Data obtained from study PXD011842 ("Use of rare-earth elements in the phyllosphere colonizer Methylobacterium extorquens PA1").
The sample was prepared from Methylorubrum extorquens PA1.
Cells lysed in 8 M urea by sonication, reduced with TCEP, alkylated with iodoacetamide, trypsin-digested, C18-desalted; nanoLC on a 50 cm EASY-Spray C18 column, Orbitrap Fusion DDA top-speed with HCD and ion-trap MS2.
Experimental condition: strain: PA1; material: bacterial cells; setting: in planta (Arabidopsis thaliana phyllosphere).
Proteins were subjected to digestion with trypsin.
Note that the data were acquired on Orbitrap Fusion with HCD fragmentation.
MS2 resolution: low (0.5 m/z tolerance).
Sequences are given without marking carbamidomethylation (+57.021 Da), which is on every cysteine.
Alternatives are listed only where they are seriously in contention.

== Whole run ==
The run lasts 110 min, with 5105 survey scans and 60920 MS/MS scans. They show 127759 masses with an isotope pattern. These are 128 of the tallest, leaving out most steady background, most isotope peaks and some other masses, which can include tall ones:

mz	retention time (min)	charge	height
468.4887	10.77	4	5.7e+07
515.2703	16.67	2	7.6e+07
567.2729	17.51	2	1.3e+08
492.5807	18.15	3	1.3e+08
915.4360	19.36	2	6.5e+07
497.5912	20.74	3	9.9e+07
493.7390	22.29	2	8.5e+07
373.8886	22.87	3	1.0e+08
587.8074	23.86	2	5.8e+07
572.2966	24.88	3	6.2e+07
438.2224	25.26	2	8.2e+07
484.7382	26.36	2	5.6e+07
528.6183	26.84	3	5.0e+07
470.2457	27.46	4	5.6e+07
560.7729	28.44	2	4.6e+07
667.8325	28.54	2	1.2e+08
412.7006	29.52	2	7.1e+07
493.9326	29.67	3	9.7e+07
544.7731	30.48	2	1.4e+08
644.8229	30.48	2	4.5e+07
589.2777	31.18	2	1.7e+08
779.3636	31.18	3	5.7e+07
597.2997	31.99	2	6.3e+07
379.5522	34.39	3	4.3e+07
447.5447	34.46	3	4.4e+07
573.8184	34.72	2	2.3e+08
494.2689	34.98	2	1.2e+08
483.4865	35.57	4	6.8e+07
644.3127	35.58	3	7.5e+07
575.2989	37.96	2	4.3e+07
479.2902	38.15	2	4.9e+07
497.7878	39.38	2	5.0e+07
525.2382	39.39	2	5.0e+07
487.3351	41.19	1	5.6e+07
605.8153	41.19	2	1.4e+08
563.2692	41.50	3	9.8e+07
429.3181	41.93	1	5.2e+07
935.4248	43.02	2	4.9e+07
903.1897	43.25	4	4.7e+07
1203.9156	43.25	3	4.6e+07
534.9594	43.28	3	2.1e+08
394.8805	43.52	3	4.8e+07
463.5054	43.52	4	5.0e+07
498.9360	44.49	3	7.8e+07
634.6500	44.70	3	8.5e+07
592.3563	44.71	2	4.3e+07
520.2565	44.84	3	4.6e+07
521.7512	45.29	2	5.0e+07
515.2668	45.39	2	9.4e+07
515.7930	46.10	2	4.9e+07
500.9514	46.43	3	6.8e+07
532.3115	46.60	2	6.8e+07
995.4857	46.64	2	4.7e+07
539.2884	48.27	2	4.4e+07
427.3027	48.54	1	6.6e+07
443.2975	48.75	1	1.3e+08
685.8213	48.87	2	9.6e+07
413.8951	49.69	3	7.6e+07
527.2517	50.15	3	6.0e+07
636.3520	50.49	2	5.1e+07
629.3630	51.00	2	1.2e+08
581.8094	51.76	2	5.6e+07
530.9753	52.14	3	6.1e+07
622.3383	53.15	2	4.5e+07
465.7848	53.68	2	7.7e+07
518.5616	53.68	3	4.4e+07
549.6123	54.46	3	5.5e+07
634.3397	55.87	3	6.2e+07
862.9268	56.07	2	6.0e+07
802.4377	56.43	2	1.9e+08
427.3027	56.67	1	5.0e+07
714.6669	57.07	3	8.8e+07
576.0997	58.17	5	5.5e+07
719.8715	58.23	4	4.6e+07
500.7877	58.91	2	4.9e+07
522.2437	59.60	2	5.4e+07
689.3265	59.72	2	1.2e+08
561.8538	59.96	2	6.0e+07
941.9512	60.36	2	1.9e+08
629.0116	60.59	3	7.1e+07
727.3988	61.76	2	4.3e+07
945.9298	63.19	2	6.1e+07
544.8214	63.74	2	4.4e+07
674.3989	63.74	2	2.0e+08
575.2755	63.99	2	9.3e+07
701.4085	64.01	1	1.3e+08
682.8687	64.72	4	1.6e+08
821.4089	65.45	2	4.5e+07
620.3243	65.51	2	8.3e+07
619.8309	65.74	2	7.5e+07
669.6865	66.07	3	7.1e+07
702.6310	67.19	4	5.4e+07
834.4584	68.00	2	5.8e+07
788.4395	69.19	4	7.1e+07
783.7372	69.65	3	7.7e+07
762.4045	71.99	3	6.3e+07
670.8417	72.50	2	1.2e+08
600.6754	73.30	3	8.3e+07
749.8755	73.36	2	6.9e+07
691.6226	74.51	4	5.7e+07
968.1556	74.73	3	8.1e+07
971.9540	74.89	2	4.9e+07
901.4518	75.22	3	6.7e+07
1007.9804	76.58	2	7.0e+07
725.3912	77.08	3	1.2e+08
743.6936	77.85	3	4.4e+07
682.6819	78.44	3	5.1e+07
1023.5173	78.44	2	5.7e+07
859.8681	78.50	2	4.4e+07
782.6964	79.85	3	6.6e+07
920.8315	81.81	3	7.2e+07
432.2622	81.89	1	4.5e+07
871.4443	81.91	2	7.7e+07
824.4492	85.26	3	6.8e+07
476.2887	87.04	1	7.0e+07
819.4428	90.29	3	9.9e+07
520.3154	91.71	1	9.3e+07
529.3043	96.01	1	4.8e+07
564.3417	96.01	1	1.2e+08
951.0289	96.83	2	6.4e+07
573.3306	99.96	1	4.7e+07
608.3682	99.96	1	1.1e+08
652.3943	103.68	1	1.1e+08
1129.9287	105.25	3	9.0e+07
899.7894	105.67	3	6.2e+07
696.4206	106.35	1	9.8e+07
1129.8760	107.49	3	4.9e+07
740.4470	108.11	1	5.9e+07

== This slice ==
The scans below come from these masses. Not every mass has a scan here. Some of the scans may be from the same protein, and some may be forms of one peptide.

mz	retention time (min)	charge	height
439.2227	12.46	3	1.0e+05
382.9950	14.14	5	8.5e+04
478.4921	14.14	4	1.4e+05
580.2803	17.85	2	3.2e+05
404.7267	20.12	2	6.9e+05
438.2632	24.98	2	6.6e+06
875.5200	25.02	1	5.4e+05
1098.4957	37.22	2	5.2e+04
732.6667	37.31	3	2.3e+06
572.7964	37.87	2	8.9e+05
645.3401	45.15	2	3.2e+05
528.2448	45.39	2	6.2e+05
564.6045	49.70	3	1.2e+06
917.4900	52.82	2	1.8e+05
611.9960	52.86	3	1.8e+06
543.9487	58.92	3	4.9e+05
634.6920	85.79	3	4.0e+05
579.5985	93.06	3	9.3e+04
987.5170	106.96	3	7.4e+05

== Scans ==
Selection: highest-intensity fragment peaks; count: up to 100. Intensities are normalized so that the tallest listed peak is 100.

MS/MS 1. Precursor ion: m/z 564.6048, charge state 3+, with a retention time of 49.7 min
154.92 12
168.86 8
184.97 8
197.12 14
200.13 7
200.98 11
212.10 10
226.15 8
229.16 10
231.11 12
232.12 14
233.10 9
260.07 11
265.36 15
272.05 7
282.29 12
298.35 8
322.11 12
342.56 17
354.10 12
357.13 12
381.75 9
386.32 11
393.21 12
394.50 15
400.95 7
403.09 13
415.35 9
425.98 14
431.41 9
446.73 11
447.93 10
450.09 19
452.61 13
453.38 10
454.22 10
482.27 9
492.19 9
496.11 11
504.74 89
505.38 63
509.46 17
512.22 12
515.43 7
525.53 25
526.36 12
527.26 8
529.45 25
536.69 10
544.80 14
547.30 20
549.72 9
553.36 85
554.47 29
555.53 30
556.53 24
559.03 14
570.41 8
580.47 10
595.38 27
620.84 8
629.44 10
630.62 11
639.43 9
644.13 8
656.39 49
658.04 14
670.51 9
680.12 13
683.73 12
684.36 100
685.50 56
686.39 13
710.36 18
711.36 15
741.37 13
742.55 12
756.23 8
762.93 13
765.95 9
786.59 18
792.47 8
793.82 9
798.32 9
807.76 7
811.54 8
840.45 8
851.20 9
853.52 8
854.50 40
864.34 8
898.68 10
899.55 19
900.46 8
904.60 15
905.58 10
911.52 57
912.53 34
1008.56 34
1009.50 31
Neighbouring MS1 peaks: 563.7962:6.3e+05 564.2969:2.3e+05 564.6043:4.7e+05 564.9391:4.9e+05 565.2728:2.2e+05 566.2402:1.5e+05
Ion assignments: 482.27 y3+, 595.38 y4+, 710.36 y5+, 854.50 y7+, 911.52 y8+, 1008.56 y9+, 504.74 y9++, 570.41 y10++, 454.22 b4+, 553.36 b5+, 684.36 b6+, 200.13 a2+, 656.39 a6+, 554.47 b5+ isotope, 685.50 b6+ isotope, 912.53 y8+ isotope
Top candidate: AREPVMPGGSDLCFR
Probability: 99%

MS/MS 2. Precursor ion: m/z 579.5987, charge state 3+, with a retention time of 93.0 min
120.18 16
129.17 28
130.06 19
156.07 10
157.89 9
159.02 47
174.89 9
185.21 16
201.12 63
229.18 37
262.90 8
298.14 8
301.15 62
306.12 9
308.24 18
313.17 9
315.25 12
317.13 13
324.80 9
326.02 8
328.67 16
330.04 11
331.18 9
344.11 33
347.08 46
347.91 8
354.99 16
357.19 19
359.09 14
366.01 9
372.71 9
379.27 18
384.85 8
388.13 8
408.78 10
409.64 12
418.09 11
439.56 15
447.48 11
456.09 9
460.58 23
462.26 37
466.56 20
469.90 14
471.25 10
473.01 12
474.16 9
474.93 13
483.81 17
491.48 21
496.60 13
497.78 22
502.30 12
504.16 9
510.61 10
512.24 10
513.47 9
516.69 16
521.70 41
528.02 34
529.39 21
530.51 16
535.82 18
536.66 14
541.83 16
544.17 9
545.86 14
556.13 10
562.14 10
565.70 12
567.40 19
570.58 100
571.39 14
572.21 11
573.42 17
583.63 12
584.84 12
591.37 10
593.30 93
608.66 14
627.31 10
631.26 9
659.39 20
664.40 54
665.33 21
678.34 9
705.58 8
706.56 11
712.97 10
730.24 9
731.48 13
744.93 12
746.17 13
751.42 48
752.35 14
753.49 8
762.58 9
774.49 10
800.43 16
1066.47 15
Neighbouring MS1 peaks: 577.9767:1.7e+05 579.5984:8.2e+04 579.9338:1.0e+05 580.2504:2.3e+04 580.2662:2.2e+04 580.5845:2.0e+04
Ion assignments: 347.08 y3+, 462.26 y4+, 593.30 y5+, 664.40 y6+, 751.42 y7+, 1066.47 y9+, 705.58 y12++, 229.18 b2+, 800.43 b7+, 731.48 b13++, 201.12 a2+, 159.02 Imm-W, 665.33 y6+ isotope, 752.35 y7+ isotope
Top candidate: DLVEDVEWSAMDATR
Probability: 99%

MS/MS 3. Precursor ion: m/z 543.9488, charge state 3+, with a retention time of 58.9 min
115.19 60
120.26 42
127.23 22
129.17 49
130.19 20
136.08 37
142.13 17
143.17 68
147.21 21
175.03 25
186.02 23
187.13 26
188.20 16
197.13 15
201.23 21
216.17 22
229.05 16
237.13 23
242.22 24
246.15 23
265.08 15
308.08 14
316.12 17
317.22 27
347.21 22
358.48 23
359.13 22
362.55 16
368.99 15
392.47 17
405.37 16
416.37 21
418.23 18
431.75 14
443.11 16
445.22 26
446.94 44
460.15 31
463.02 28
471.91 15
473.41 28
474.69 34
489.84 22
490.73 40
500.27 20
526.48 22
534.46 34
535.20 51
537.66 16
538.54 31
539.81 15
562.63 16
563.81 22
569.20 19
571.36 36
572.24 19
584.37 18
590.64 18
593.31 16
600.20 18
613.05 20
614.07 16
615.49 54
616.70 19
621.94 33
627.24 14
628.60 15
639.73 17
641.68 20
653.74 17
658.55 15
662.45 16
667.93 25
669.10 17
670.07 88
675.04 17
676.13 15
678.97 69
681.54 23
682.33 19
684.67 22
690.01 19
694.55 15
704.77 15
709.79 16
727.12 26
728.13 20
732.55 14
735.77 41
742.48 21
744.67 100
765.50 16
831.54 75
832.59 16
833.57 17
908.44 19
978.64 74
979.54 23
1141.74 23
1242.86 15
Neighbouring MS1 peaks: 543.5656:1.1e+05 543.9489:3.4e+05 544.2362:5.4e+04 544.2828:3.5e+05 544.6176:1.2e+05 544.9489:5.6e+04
Ion assignments: 147.21 y1+, 317.22 y3+, 615.49 y6+, 831.54 y8+, 416.37 y8++, 978.64 y9+, 489.84 y9++, 1141.74 y10+, 571.36 y10++, 621.94 y11++, 678.97 y12++, 143.17 b2+, 593.31 b11++, 742.48 b14++, 129.17 y1-H2O+, 242.22 y2-H2O+, 115.19 a2+, 246.15 a3+, 744.67 y13++ or y7+, 120.26 Imm-F, 136.08 Imm-Y, 832.59 y8+ isotope, 979.54 y9+ isotope
Top candidate: AAMNTYFSEGLKGLK
Probability: 99%

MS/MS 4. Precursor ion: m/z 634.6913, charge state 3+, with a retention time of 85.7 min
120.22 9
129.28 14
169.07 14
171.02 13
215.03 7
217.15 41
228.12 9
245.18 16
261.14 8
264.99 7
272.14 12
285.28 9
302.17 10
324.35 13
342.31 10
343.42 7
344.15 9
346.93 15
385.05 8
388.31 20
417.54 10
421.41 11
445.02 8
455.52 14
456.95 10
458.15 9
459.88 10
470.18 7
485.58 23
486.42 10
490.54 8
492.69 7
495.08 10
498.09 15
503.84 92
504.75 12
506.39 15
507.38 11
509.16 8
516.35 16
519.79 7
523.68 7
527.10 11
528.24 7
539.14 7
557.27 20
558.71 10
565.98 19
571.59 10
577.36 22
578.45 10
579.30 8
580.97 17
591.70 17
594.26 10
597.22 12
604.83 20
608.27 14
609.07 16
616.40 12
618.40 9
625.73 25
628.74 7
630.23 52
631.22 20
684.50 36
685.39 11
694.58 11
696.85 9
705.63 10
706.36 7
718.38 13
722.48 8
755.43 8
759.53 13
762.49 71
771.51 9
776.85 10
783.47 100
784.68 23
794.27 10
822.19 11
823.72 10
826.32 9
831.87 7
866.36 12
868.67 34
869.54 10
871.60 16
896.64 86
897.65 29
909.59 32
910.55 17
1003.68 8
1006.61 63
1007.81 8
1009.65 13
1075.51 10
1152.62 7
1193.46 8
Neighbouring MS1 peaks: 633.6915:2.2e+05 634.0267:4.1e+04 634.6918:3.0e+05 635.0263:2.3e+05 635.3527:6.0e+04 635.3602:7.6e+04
Ion assignments: 421.41 y3+, 577.36 y5+, 762.49 y7+, 909.59 y8+, 455.52 y8++, 1006.61 y9+, 503.84 y9++, 215.03 b2+, 684.50 b6+, 783.47 b7+, 896.64 b8+, 755.43 a7+, 628.74 p-H2O+++, 120.22 Imm-F, 578.45 y5+ isotope, 685.39 b6+ isotope, 897.65 b8+ isotope, 910.55 y8+ isotope, 1007.81 y9+ isotope
Top candidate: DVLRAEVIPFGQGVVFR
Probability: 99%

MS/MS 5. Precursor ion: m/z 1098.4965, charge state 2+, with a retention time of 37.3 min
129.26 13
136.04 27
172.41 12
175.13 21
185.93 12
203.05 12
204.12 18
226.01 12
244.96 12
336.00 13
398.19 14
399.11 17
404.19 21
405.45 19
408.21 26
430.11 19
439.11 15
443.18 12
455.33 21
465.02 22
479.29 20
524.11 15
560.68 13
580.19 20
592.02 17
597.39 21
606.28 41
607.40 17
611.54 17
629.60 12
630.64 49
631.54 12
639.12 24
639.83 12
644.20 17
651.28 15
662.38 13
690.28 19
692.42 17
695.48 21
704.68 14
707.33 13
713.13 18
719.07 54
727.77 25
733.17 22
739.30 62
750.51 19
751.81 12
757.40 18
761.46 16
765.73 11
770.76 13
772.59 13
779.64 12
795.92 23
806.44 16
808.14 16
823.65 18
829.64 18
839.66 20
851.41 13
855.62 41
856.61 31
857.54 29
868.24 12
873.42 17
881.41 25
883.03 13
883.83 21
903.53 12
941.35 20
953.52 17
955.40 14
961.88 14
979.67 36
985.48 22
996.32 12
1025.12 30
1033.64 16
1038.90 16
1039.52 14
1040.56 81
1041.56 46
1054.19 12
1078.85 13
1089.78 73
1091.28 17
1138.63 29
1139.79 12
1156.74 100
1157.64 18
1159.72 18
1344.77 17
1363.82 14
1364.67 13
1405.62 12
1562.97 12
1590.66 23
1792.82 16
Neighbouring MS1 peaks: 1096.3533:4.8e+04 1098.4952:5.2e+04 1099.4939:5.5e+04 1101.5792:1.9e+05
Ion assignments: 204.12 y2+, 404.19 y4+, 606.28 y6+, 719.07 y7+, 1156.74 y11+, 1025.12 y19++, 524.11 b4+, 639.12 b5+, 1040.56 b9+, 739.30 b13++, 1590.66 b14+, 1792.82 b16+, 439.11 a3+, 1089.78 p-H2O++, 136.04 Imm-Y, 607.40 y6+ isotope, 1041.56 b9+ isotope, 1157.64 y11+ isotope
Top candidate: FYRGDTGNEPPENLSDEAGK
Probability: 99%

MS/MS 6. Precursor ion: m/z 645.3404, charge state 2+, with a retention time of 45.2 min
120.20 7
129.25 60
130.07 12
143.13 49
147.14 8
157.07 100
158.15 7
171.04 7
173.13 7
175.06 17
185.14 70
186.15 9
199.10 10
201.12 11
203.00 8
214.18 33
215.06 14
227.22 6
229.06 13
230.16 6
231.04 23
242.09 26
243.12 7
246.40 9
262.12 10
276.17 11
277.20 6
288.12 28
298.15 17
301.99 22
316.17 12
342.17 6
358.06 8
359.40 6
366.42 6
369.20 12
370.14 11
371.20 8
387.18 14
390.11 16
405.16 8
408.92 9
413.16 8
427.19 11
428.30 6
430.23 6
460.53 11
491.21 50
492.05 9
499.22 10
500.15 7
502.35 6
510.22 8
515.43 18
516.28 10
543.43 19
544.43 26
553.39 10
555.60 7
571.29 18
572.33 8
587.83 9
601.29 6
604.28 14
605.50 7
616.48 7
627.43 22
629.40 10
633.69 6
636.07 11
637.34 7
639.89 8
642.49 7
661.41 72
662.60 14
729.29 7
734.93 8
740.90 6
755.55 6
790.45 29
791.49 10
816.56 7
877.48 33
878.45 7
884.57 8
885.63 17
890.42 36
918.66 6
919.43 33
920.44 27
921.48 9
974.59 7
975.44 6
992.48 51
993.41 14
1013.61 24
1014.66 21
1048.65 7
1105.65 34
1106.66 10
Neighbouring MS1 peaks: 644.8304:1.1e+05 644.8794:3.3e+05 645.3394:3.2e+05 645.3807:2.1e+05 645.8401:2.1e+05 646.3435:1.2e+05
Ion assignments: 175.06 y1+, 262.12 y2+, 390.11 y3+, 491.21 y4+, 604.28 y5+, 661.41 y6+, 790.45 y7+, 877.48 y8+, 992.48 y9+, 1105.65 y10+, 553.39 y10++, 185.14 b2+, 298.15 b3+, 413.16 b4+, 629.40 b6+, 974.59 y9-H2O+, 157.07 a2+ or y1-H2O+, 492.05 y4+ isotope, 662.60 y6+ isotope, 791.49 y7+ isotope, 878.45 y8+ isotope, 993.41 y9+ isotope, 1106.66 y10+ isotope
Top candidate: AILDSEGITQSR
Probability: 99%

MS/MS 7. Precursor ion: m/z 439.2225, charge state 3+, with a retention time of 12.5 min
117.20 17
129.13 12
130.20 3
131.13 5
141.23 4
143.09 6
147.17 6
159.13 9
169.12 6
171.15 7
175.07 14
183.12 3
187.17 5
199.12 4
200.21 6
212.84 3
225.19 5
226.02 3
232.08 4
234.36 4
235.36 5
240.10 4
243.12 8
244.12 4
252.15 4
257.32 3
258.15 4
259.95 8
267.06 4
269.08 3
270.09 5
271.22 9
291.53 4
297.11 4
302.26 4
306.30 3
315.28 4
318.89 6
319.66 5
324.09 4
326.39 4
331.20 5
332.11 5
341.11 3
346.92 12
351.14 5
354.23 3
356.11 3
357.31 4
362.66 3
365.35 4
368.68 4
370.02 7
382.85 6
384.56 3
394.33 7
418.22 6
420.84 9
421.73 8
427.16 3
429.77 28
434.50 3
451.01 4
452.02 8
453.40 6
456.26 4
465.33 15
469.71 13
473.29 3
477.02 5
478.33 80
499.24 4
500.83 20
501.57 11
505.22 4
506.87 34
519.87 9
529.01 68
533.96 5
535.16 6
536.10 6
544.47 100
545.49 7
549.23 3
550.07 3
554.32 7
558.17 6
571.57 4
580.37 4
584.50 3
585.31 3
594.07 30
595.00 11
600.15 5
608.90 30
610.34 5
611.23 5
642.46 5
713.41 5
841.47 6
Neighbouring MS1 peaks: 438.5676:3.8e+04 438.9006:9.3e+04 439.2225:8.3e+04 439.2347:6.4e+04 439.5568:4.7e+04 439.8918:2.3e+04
Ion assignments: 175.07 y1+, 429.77 y8++, 478.33 y9++, 608.90 y11++, 259.95 b2+, 420.84 y8-H2O++, 519.87 y10-H2O++, 529.01 y10++ or b5+
Top candidate: VCTPAANEAARR
Probability: 99%

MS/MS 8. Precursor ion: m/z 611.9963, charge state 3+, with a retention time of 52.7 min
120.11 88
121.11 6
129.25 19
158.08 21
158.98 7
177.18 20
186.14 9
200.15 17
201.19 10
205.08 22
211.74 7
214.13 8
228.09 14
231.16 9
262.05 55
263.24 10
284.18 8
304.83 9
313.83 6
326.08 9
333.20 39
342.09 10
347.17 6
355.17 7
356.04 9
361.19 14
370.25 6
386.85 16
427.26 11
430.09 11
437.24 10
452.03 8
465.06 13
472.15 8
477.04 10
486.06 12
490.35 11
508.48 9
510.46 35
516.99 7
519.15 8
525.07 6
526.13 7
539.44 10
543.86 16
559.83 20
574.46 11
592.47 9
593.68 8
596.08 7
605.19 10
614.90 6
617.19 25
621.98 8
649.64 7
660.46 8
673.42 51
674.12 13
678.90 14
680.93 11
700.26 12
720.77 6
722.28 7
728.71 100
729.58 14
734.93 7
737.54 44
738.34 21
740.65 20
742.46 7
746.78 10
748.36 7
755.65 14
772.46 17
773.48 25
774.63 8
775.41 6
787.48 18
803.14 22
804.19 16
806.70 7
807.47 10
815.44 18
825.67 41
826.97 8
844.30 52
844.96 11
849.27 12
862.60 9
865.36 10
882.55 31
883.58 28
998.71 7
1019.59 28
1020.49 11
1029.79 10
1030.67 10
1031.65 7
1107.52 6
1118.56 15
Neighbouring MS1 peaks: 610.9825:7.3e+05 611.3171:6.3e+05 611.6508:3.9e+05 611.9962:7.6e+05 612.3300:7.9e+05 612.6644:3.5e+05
Ion assignments: 825.67 y8+, 882.55 y9+, 1019.59 y10+, 510.46 y10++, 1118.56 y11+, 559.83 y11++, 617.19 y12++, 673.42 y13++, 737.54 y14++, 844.30 y17++, 205.08 b2+, 262.05 b3+, 361.19 b4+, 477.04 b9++, 355.17 y3-H2O+, 177.18 a2+, 333.20 a4+, 728.71 y7+ or y14-H2O++, 815.44 b8+ or y16++, 120.11 Imm-F, 1020.49 y10+ isotope
Top candidate: FGGVQLNVHGPGQIGTPR
Probability: 99%

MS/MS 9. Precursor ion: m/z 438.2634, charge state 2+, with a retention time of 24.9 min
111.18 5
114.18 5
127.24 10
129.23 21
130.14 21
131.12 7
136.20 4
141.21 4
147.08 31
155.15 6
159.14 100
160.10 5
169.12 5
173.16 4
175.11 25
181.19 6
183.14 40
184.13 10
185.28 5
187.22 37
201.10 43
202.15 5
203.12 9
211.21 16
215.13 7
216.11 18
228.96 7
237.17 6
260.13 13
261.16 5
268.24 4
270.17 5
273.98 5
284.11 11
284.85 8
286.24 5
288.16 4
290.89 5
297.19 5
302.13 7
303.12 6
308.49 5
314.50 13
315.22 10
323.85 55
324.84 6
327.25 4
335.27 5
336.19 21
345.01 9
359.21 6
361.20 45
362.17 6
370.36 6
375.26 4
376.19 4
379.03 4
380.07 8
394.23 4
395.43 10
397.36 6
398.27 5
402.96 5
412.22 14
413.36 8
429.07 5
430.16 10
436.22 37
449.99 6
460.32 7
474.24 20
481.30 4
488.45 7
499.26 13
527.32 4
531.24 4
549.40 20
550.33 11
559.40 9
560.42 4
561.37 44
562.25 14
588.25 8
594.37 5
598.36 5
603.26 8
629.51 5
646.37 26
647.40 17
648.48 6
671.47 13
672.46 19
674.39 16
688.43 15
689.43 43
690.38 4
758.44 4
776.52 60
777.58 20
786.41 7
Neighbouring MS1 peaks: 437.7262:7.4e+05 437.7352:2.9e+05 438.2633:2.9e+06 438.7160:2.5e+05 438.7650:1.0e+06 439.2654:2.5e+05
Ion assignments: 147.08 y1+, 260.13 y2+, 361.20 y3+, 474.24 y4+, 561.37 y5+, 689.43 y6+, 776.52 y7+, 187.22 b2+, 315.22 b3+, 758.44 y7-H2O+, 169.12 b2-H2O+, 297.19 b3-H2O+, 598.36 b6-H2O+, 159.14 a2+, 362.17 y3+ isotope, 562.25 y5+ isotope, 690.38 y6+ isotope, 777.58 y7+ isotope
Top candidate: VSQSITIK
Probability: 99%

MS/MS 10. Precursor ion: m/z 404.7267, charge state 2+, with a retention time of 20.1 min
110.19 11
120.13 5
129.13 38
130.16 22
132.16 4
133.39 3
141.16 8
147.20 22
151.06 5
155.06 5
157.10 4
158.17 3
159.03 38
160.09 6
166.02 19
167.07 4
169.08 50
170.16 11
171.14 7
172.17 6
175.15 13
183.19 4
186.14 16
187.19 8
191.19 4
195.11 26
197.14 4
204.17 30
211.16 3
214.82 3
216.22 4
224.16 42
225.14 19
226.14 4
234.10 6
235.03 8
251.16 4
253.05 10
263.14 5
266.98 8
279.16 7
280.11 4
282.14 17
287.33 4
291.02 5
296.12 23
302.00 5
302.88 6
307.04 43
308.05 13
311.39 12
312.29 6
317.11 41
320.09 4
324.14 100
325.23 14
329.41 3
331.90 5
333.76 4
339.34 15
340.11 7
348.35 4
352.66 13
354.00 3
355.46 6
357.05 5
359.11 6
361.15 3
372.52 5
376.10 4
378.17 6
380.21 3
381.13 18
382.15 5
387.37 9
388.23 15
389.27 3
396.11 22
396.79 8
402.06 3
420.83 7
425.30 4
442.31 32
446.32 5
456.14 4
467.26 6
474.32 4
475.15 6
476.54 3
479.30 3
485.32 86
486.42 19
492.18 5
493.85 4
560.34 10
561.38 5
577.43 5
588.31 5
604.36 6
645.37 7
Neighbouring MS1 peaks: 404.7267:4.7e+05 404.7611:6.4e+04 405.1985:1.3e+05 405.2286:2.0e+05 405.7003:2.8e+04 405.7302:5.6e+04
Ion assignments: 147.20 y1+, 204.17 y2+, 317.11 y3+, 388.23 y4+, 485.32 y5+, 324.14 b2+, 492.18 b4+, 129.13 y1-H2O+, 186.14 y2-H2O+, 296.12 a2+, 110.19 Imm-H, 389.27 y4+ isotope, 486.42 y5+ isotope
Top candidate: WHPAIGK
Probability: 99%

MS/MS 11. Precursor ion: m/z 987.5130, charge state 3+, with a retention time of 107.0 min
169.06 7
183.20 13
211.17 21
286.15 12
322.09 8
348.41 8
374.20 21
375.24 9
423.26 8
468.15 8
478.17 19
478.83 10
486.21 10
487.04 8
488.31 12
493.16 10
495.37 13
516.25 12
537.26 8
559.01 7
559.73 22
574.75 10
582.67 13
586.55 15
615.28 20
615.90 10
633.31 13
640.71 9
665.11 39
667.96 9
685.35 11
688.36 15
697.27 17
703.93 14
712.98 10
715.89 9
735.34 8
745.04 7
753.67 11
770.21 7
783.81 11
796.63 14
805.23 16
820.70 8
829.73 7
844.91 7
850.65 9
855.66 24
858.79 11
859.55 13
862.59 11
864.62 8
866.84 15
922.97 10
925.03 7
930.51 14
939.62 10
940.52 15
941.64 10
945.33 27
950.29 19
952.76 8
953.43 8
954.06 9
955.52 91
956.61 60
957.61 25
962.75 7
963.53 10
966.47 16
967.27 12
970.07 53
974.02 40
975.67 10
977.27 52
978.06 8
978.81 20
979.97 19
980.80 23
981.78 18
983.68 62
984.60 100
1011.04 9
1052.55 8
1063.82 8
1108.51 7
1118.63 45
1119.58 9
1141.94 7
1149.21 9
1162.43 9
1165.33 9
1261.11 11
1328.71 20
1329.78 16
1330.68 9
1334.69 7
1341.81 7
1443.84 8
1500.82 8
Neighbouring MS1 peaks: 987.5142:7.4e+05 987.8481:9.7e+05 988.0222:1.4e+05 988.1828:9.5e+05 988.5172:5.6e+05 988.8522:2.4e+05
Ion assignments: 488.31 y4+, 688.36 y6+, 955.52 y9+, 1118.63 y10+, 1328.71 y12+, 665.11 y12++, 1063.82 y20++, 1162.43 b11+, 633.31 b6-H2O+, 930.51 b9-H2O+, 286.15 b3-H2O+ or y2-H2O+, 956.61 y9+ isotope, 1119.58 y10+ isotope, 1329.78 y12+ isotope
Top candidate: SESFTVAILDVNVAGEPIYPVAEAIAER
Probability: 90%

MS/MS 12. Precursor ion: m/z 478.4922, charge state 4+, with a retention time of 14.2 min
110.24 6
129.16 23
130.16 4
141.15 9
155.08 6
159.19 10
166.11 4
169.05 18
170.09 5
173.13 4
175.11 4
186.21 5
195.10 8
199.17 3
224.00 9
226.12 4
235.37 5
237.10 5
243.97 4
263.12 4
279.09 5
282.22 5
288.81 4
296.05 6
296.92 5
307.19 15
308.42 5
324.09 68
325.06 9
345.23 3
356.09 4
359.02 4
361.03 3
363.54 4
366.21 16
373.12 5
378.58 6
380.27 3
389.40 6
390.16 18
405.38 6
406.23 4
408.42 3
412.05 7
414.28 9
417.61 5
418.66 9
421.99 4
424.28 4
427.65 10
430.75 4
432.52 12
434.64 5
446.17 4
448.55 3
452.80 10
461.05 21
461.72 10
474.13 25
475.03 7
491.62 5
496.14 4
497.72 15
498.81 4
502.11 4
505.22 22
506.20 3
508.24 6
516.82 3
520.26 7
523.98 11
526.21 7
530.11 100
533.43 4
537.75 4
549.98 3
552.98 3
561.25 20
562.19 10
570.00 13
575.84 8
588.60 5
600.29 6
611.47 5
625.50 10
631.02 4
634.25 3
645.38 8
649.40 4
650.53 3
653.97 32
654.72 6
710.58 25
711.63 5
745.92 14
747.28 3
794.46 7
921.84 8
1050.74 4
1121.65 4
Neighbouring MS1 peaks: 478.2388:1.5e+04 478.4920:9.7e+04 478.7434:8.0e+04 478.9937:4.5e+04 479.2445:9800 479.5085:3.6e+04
Ion assignments: 175.11 y1+, 390.16 y4+, 505.22 y5+, 432.52 y9++, 461.05 y10++, 561.25 y12++, 625.50 y13++, 653.97 y14++, 710.58 y15++, 745.92 y16++, 497.72 y16+++, 794.46 y17++, 530.11 y17+++, 575.84 y18+++, 324.09 b2+, 159.19 Imm-W, 506.20 y5+ isotope
Top candidate: WHPAIGKAEGSGSKDGGTR
Probability: 99%

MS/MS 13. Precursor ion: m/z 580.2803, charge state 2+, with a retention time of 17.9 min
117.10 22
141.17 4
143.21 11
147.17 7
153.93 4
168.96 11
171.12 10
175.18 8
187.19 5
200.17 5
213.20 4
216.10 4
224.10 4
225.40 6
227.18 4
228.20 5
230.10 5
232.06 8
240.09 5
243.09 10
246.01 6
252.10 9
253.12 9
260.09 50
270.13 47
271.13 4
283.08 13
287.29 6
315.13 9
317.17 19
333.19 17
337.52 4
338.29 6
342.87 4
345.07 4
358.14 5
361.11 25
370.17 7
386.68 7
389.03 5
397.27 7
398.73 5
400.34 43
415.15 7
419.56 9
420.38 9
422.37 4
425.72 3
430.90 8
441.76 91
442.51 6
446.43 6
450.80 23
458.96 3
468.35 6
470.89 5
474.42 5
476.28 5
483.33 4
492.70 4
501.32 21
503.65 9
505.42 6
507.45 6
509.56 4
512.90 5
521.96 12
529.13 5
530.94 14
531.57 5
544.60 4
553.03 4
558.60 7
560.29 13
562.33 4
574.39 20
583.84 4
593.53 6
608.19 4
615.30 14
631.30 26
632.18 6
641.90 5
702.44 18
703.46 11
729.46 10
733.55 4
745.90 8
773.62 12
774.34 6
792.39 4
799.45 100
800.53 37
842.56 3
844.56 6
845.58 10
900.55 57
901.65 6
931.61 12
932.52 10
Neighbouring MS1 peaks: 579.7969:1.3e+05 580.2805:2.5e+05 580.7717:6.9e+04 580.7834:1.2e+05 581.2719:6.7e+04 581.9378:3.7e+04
Compared with scan 7, the neutral mass is about 156.10 Da lighter. Recurring here: scan 7's b2+ and y1+. Moved by the same mass, divided by the ion's charge: scan 7's y9++ to 400.34 (y8++ here), y11++ to 530.94 (y10++ here).
Ion assignments: 175.18 y1+, 317.17 y3+, 560.29 y5+, 631.30 y6+, 702.44 y7+, 799.45 y8+, 400.34 y8++, 900.55 y9+, 450.80 y9++, 530.94 y10++, 260.09 b2+, 361.11 b3+, 441.76 y9-H2O++, 232.06 a2+, 333.19 a3+, 632.18 y6+ isotope, 800.53 y8+ isotope, 901.65 y9+ isotope
Top candidate: VCTPAANEAAR
Probability: 99%

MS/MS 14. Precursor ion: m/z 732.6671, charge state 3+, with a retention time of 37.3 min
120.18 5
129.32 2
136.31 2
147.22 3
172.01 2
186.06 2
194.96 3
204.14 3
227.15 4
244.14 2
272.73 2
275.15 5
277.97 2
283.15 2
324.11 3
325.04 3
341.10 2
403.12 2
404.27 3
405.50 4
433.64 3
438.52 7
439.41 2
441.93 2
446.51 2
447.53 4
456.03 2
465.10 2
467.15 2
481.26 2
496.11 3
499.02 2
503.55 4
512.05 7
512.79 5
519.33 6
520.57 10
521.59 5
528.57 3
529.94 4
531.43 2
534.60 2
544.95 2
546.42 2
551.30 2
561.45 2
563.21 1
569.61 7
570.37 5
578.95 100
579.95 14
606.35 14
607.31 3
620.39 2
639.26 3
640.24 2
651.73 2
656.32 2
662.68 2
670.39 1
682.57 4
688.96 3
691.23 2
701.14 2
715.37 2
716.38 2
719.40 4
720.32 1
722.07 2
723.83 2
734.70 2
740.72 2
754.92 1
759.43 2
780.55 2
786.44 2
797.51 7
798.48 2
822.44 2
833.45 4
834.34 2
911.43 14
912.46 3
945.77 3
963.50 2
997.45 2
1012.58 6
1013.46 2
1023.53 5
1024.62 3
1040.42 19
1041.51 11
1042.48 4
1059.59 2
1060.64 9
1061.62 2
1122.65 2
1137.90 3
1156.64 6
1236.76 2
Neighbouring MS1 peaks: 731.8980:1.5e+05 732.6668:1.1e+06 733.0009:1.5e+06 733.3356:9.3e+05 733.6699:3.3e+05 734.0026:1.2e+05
Same neutral mass as scan 5, in a different charge state and at about the same time. The peaks in common include scan 5's b5+, b9+, y2+, y4+, y6+, y7+ and y11+.
Ion assignments: 147.22 y1+, 204.14 y2+, 275.15 y3+, 404.27 y4+, 519.33 y5+, 606.35 y6+, 719.40 y7+, 833.45 y8+, 1059.59 y10+, 1156.64 y11+, 578.95 y11++, 639.26 b5+, 797.51 b7+, 911.43 b8+, 1040.42 b9+, 520.57 b9++, 607.31 y6+ isotope, 720.32 y7+ isotope, 798.48 b7+ isotope, 834.34 y8+ isotope, 912.46 b8+ isotope, 1041.51 b9+ isotope
Top candidate: FYRGDTGNEPPENLSDEAGK
Probability: 99%

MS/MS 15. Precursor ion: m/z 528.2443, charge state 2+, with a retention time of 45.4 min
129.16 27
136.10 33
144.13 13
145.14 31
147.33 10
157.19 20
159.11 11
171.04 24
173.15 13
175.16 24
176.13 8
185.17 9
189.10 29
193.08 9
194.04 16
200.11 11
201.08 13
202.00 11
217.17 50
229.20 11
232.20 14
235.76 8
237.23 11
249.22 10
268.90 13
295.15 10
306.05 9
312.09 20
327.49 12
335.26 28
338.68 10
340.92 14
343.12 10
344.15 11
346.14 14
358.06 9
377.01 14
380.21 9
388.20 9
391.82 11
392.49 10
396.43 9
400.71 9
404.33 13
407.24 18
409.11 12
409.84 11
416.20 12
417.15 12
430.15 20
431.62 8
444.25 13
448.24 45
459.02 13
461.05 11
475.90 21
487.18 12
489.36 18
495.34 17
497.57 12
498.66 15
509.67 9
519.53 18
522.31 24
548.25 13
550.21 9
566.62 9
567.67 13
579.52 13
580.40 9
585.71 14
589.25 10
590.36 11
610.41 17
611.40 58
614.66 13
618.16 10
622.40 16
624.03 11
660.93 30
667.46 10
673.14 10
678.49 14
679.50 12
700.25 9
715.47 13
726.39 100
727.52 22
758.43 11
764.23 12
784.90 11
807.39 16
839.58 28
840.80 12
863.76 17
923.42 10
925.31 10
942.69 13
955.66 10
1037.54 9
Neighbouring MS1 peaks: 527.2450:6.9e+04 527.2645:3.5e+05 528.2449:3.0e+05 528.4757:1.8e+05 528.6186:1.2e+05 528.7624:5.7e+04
Ion assignments: 175.16 y1+, 335.26 y2+, 448.24 y3+, 611.40 y4+, 726.39 y5+, 839.58 y6+, 217.17 b2+, 157.19 y1-H2O+, 590.36 b5-H2O+, 189.10 a2+, 519.53 p-H2O++, 136.10 Imm-Y, 727.52 y5+ isotope
Top candidate: TDIDYLCR
Probability: 99%

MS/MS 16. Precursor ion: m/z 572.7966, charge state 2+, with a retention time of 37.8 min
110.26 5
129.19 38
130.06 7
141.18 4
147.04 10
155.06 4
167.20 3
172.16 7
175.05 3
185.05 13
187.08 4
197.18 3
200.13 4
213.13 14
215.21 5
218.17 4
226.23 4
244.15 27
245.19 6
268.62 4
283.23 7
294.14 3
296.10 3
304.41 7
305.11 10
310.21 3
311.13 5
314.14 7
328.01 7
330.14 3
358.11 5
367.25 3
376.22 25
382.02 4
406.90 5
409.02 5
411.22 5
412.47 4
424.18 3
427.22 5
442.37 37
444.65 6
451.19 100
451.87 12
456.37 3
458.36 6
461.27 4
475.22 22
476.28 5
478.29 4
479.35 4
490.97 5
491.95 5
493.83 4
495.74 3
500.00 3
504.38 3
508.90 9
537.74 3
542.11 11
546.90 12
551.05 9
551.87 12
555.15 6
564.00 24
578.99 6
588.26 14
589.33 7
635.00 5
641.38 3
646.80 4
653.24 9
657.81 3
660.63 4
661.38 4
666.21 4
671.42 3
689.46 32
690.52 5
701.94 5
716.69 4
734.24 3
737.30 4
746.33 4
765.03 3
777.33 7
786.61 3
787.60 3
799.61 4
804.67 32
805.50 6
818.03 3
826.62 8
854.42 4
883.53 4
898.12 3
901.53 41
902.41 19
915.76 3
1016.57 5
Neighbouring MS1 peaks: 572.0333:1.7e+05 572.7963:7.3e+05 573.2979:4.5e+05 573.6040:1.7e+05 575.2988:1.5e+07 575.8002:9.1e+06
Ion assignments: 147.04 y1+, 218.17 y2+, 305.11 y3+, 376.22 y4+, 475.22 y5+, 588.26 y6+, 689.46 y7+, 804.67 y8+, 901.53 y9+, 451.19 y9++, 1016.57 y10+, 508.90 y10++, 244.15 b3+, 200.13 y2-H2O+, 671.42 y7-H2O+, 883.53 y9-H2O+, 442.37 y9-H2O++, 226.23 b3-H2O+, 129.19 b2+ or y1-H2O+, 564.00 p-H2O++, 476.28 y5+ isotope, 690.52 y7+ isotope, 805.50 y8+ isotope, 902.41 y9+ isotope
Top candidate: GADPDTLVASAK
Probability: 99%

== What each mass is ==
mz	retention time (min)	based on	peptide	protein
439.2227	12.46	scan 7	VCTPAANEAARR	TIGR02301 family protein (A0A1S1P3M8)
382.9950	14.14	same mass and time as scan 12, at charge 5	WHPAIGKAEGSGSKDGGTR	mxaD
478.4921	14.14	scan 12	WHPAIGKAEGSGSKDGGTR	mxaD
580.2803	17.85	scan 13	VCTPAANEAAR	TIGR02301 family protein (A0A1S1P3M8)
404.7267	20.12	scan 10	WHPAIGK	mxaD
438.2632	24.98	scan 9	VSQSITIK	mxaD
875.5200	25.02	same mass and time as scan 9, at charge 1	VSQSITIK	mxaD
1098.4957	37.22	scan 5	FYRGDTGNEPPENLSDEAGK	mxaD
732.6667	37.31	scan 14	FYRGDTGNEPPENLSDEAGK	mxaD
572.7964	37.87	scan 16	GADPDTLVASAK	leuA
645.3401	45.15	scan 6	AILDSEGITQSR	TIGR02301 family protein (A0A1S1P3M8)
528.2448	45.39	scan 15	TDIDYLCR	leuA
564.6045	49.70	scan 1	AREPVMPGGSDLCFR	VOC family virulence protein (A0A1S1P3E5)
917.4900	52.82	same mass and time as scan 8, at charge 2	FGGVQLNVHGPGQIGTPR	VOC family virulence protein (A0A1S1P3E5)
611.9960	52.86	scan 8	FGGVQLNVHGPGQIGTPR	VOC family virulence protein (A0A1S1P3E5)
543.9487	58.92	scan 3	AAMNTYFSEGLKGLK	mxaD
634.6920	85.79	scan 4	DVLRAEVIPFGQGVVFR	VOC family virulence protein (A0A1S1P3E5)
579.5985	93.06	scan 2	DLVEDVEWSAMDATR	leuA
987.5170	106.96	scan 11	SESFTVAILDVNVAGEPIYPVAEAIAER	Response regulator (A0A1S1P2M2)

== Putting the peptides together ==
- Scans 1, 4 and 8: 3 peptides of VOC family virulence protein (BK022_05110, A0A1S1P3E5, Methylorubrum extorquens). These scans cover residues 44-93 of its 147 residues.
- Scans 2, 15 and 16: 3 peptides of 2-isopropylmalate synthase (leuA, A0A2N9AQT8, Methylorubrum extorquens). These scans cover residues 138-160 and 485-496 of its 520 residues.
- Scans 3, 5, 9, 10, 12 and 14: 5 peptides of MxaD protein (mxaD, Q49142, Methylorubrum extorquens). These scans cover residues 27-34, 53-71 and 133-167 of its 176 residues.
- Scans 6, 7 and 13: 3 peptides of TIGR02301 family protein (BK022_26150, A0A1S1P3M8, Methylorubrum extorquens). These scans cover residues 90-101 and 122-133 of its 151 residues.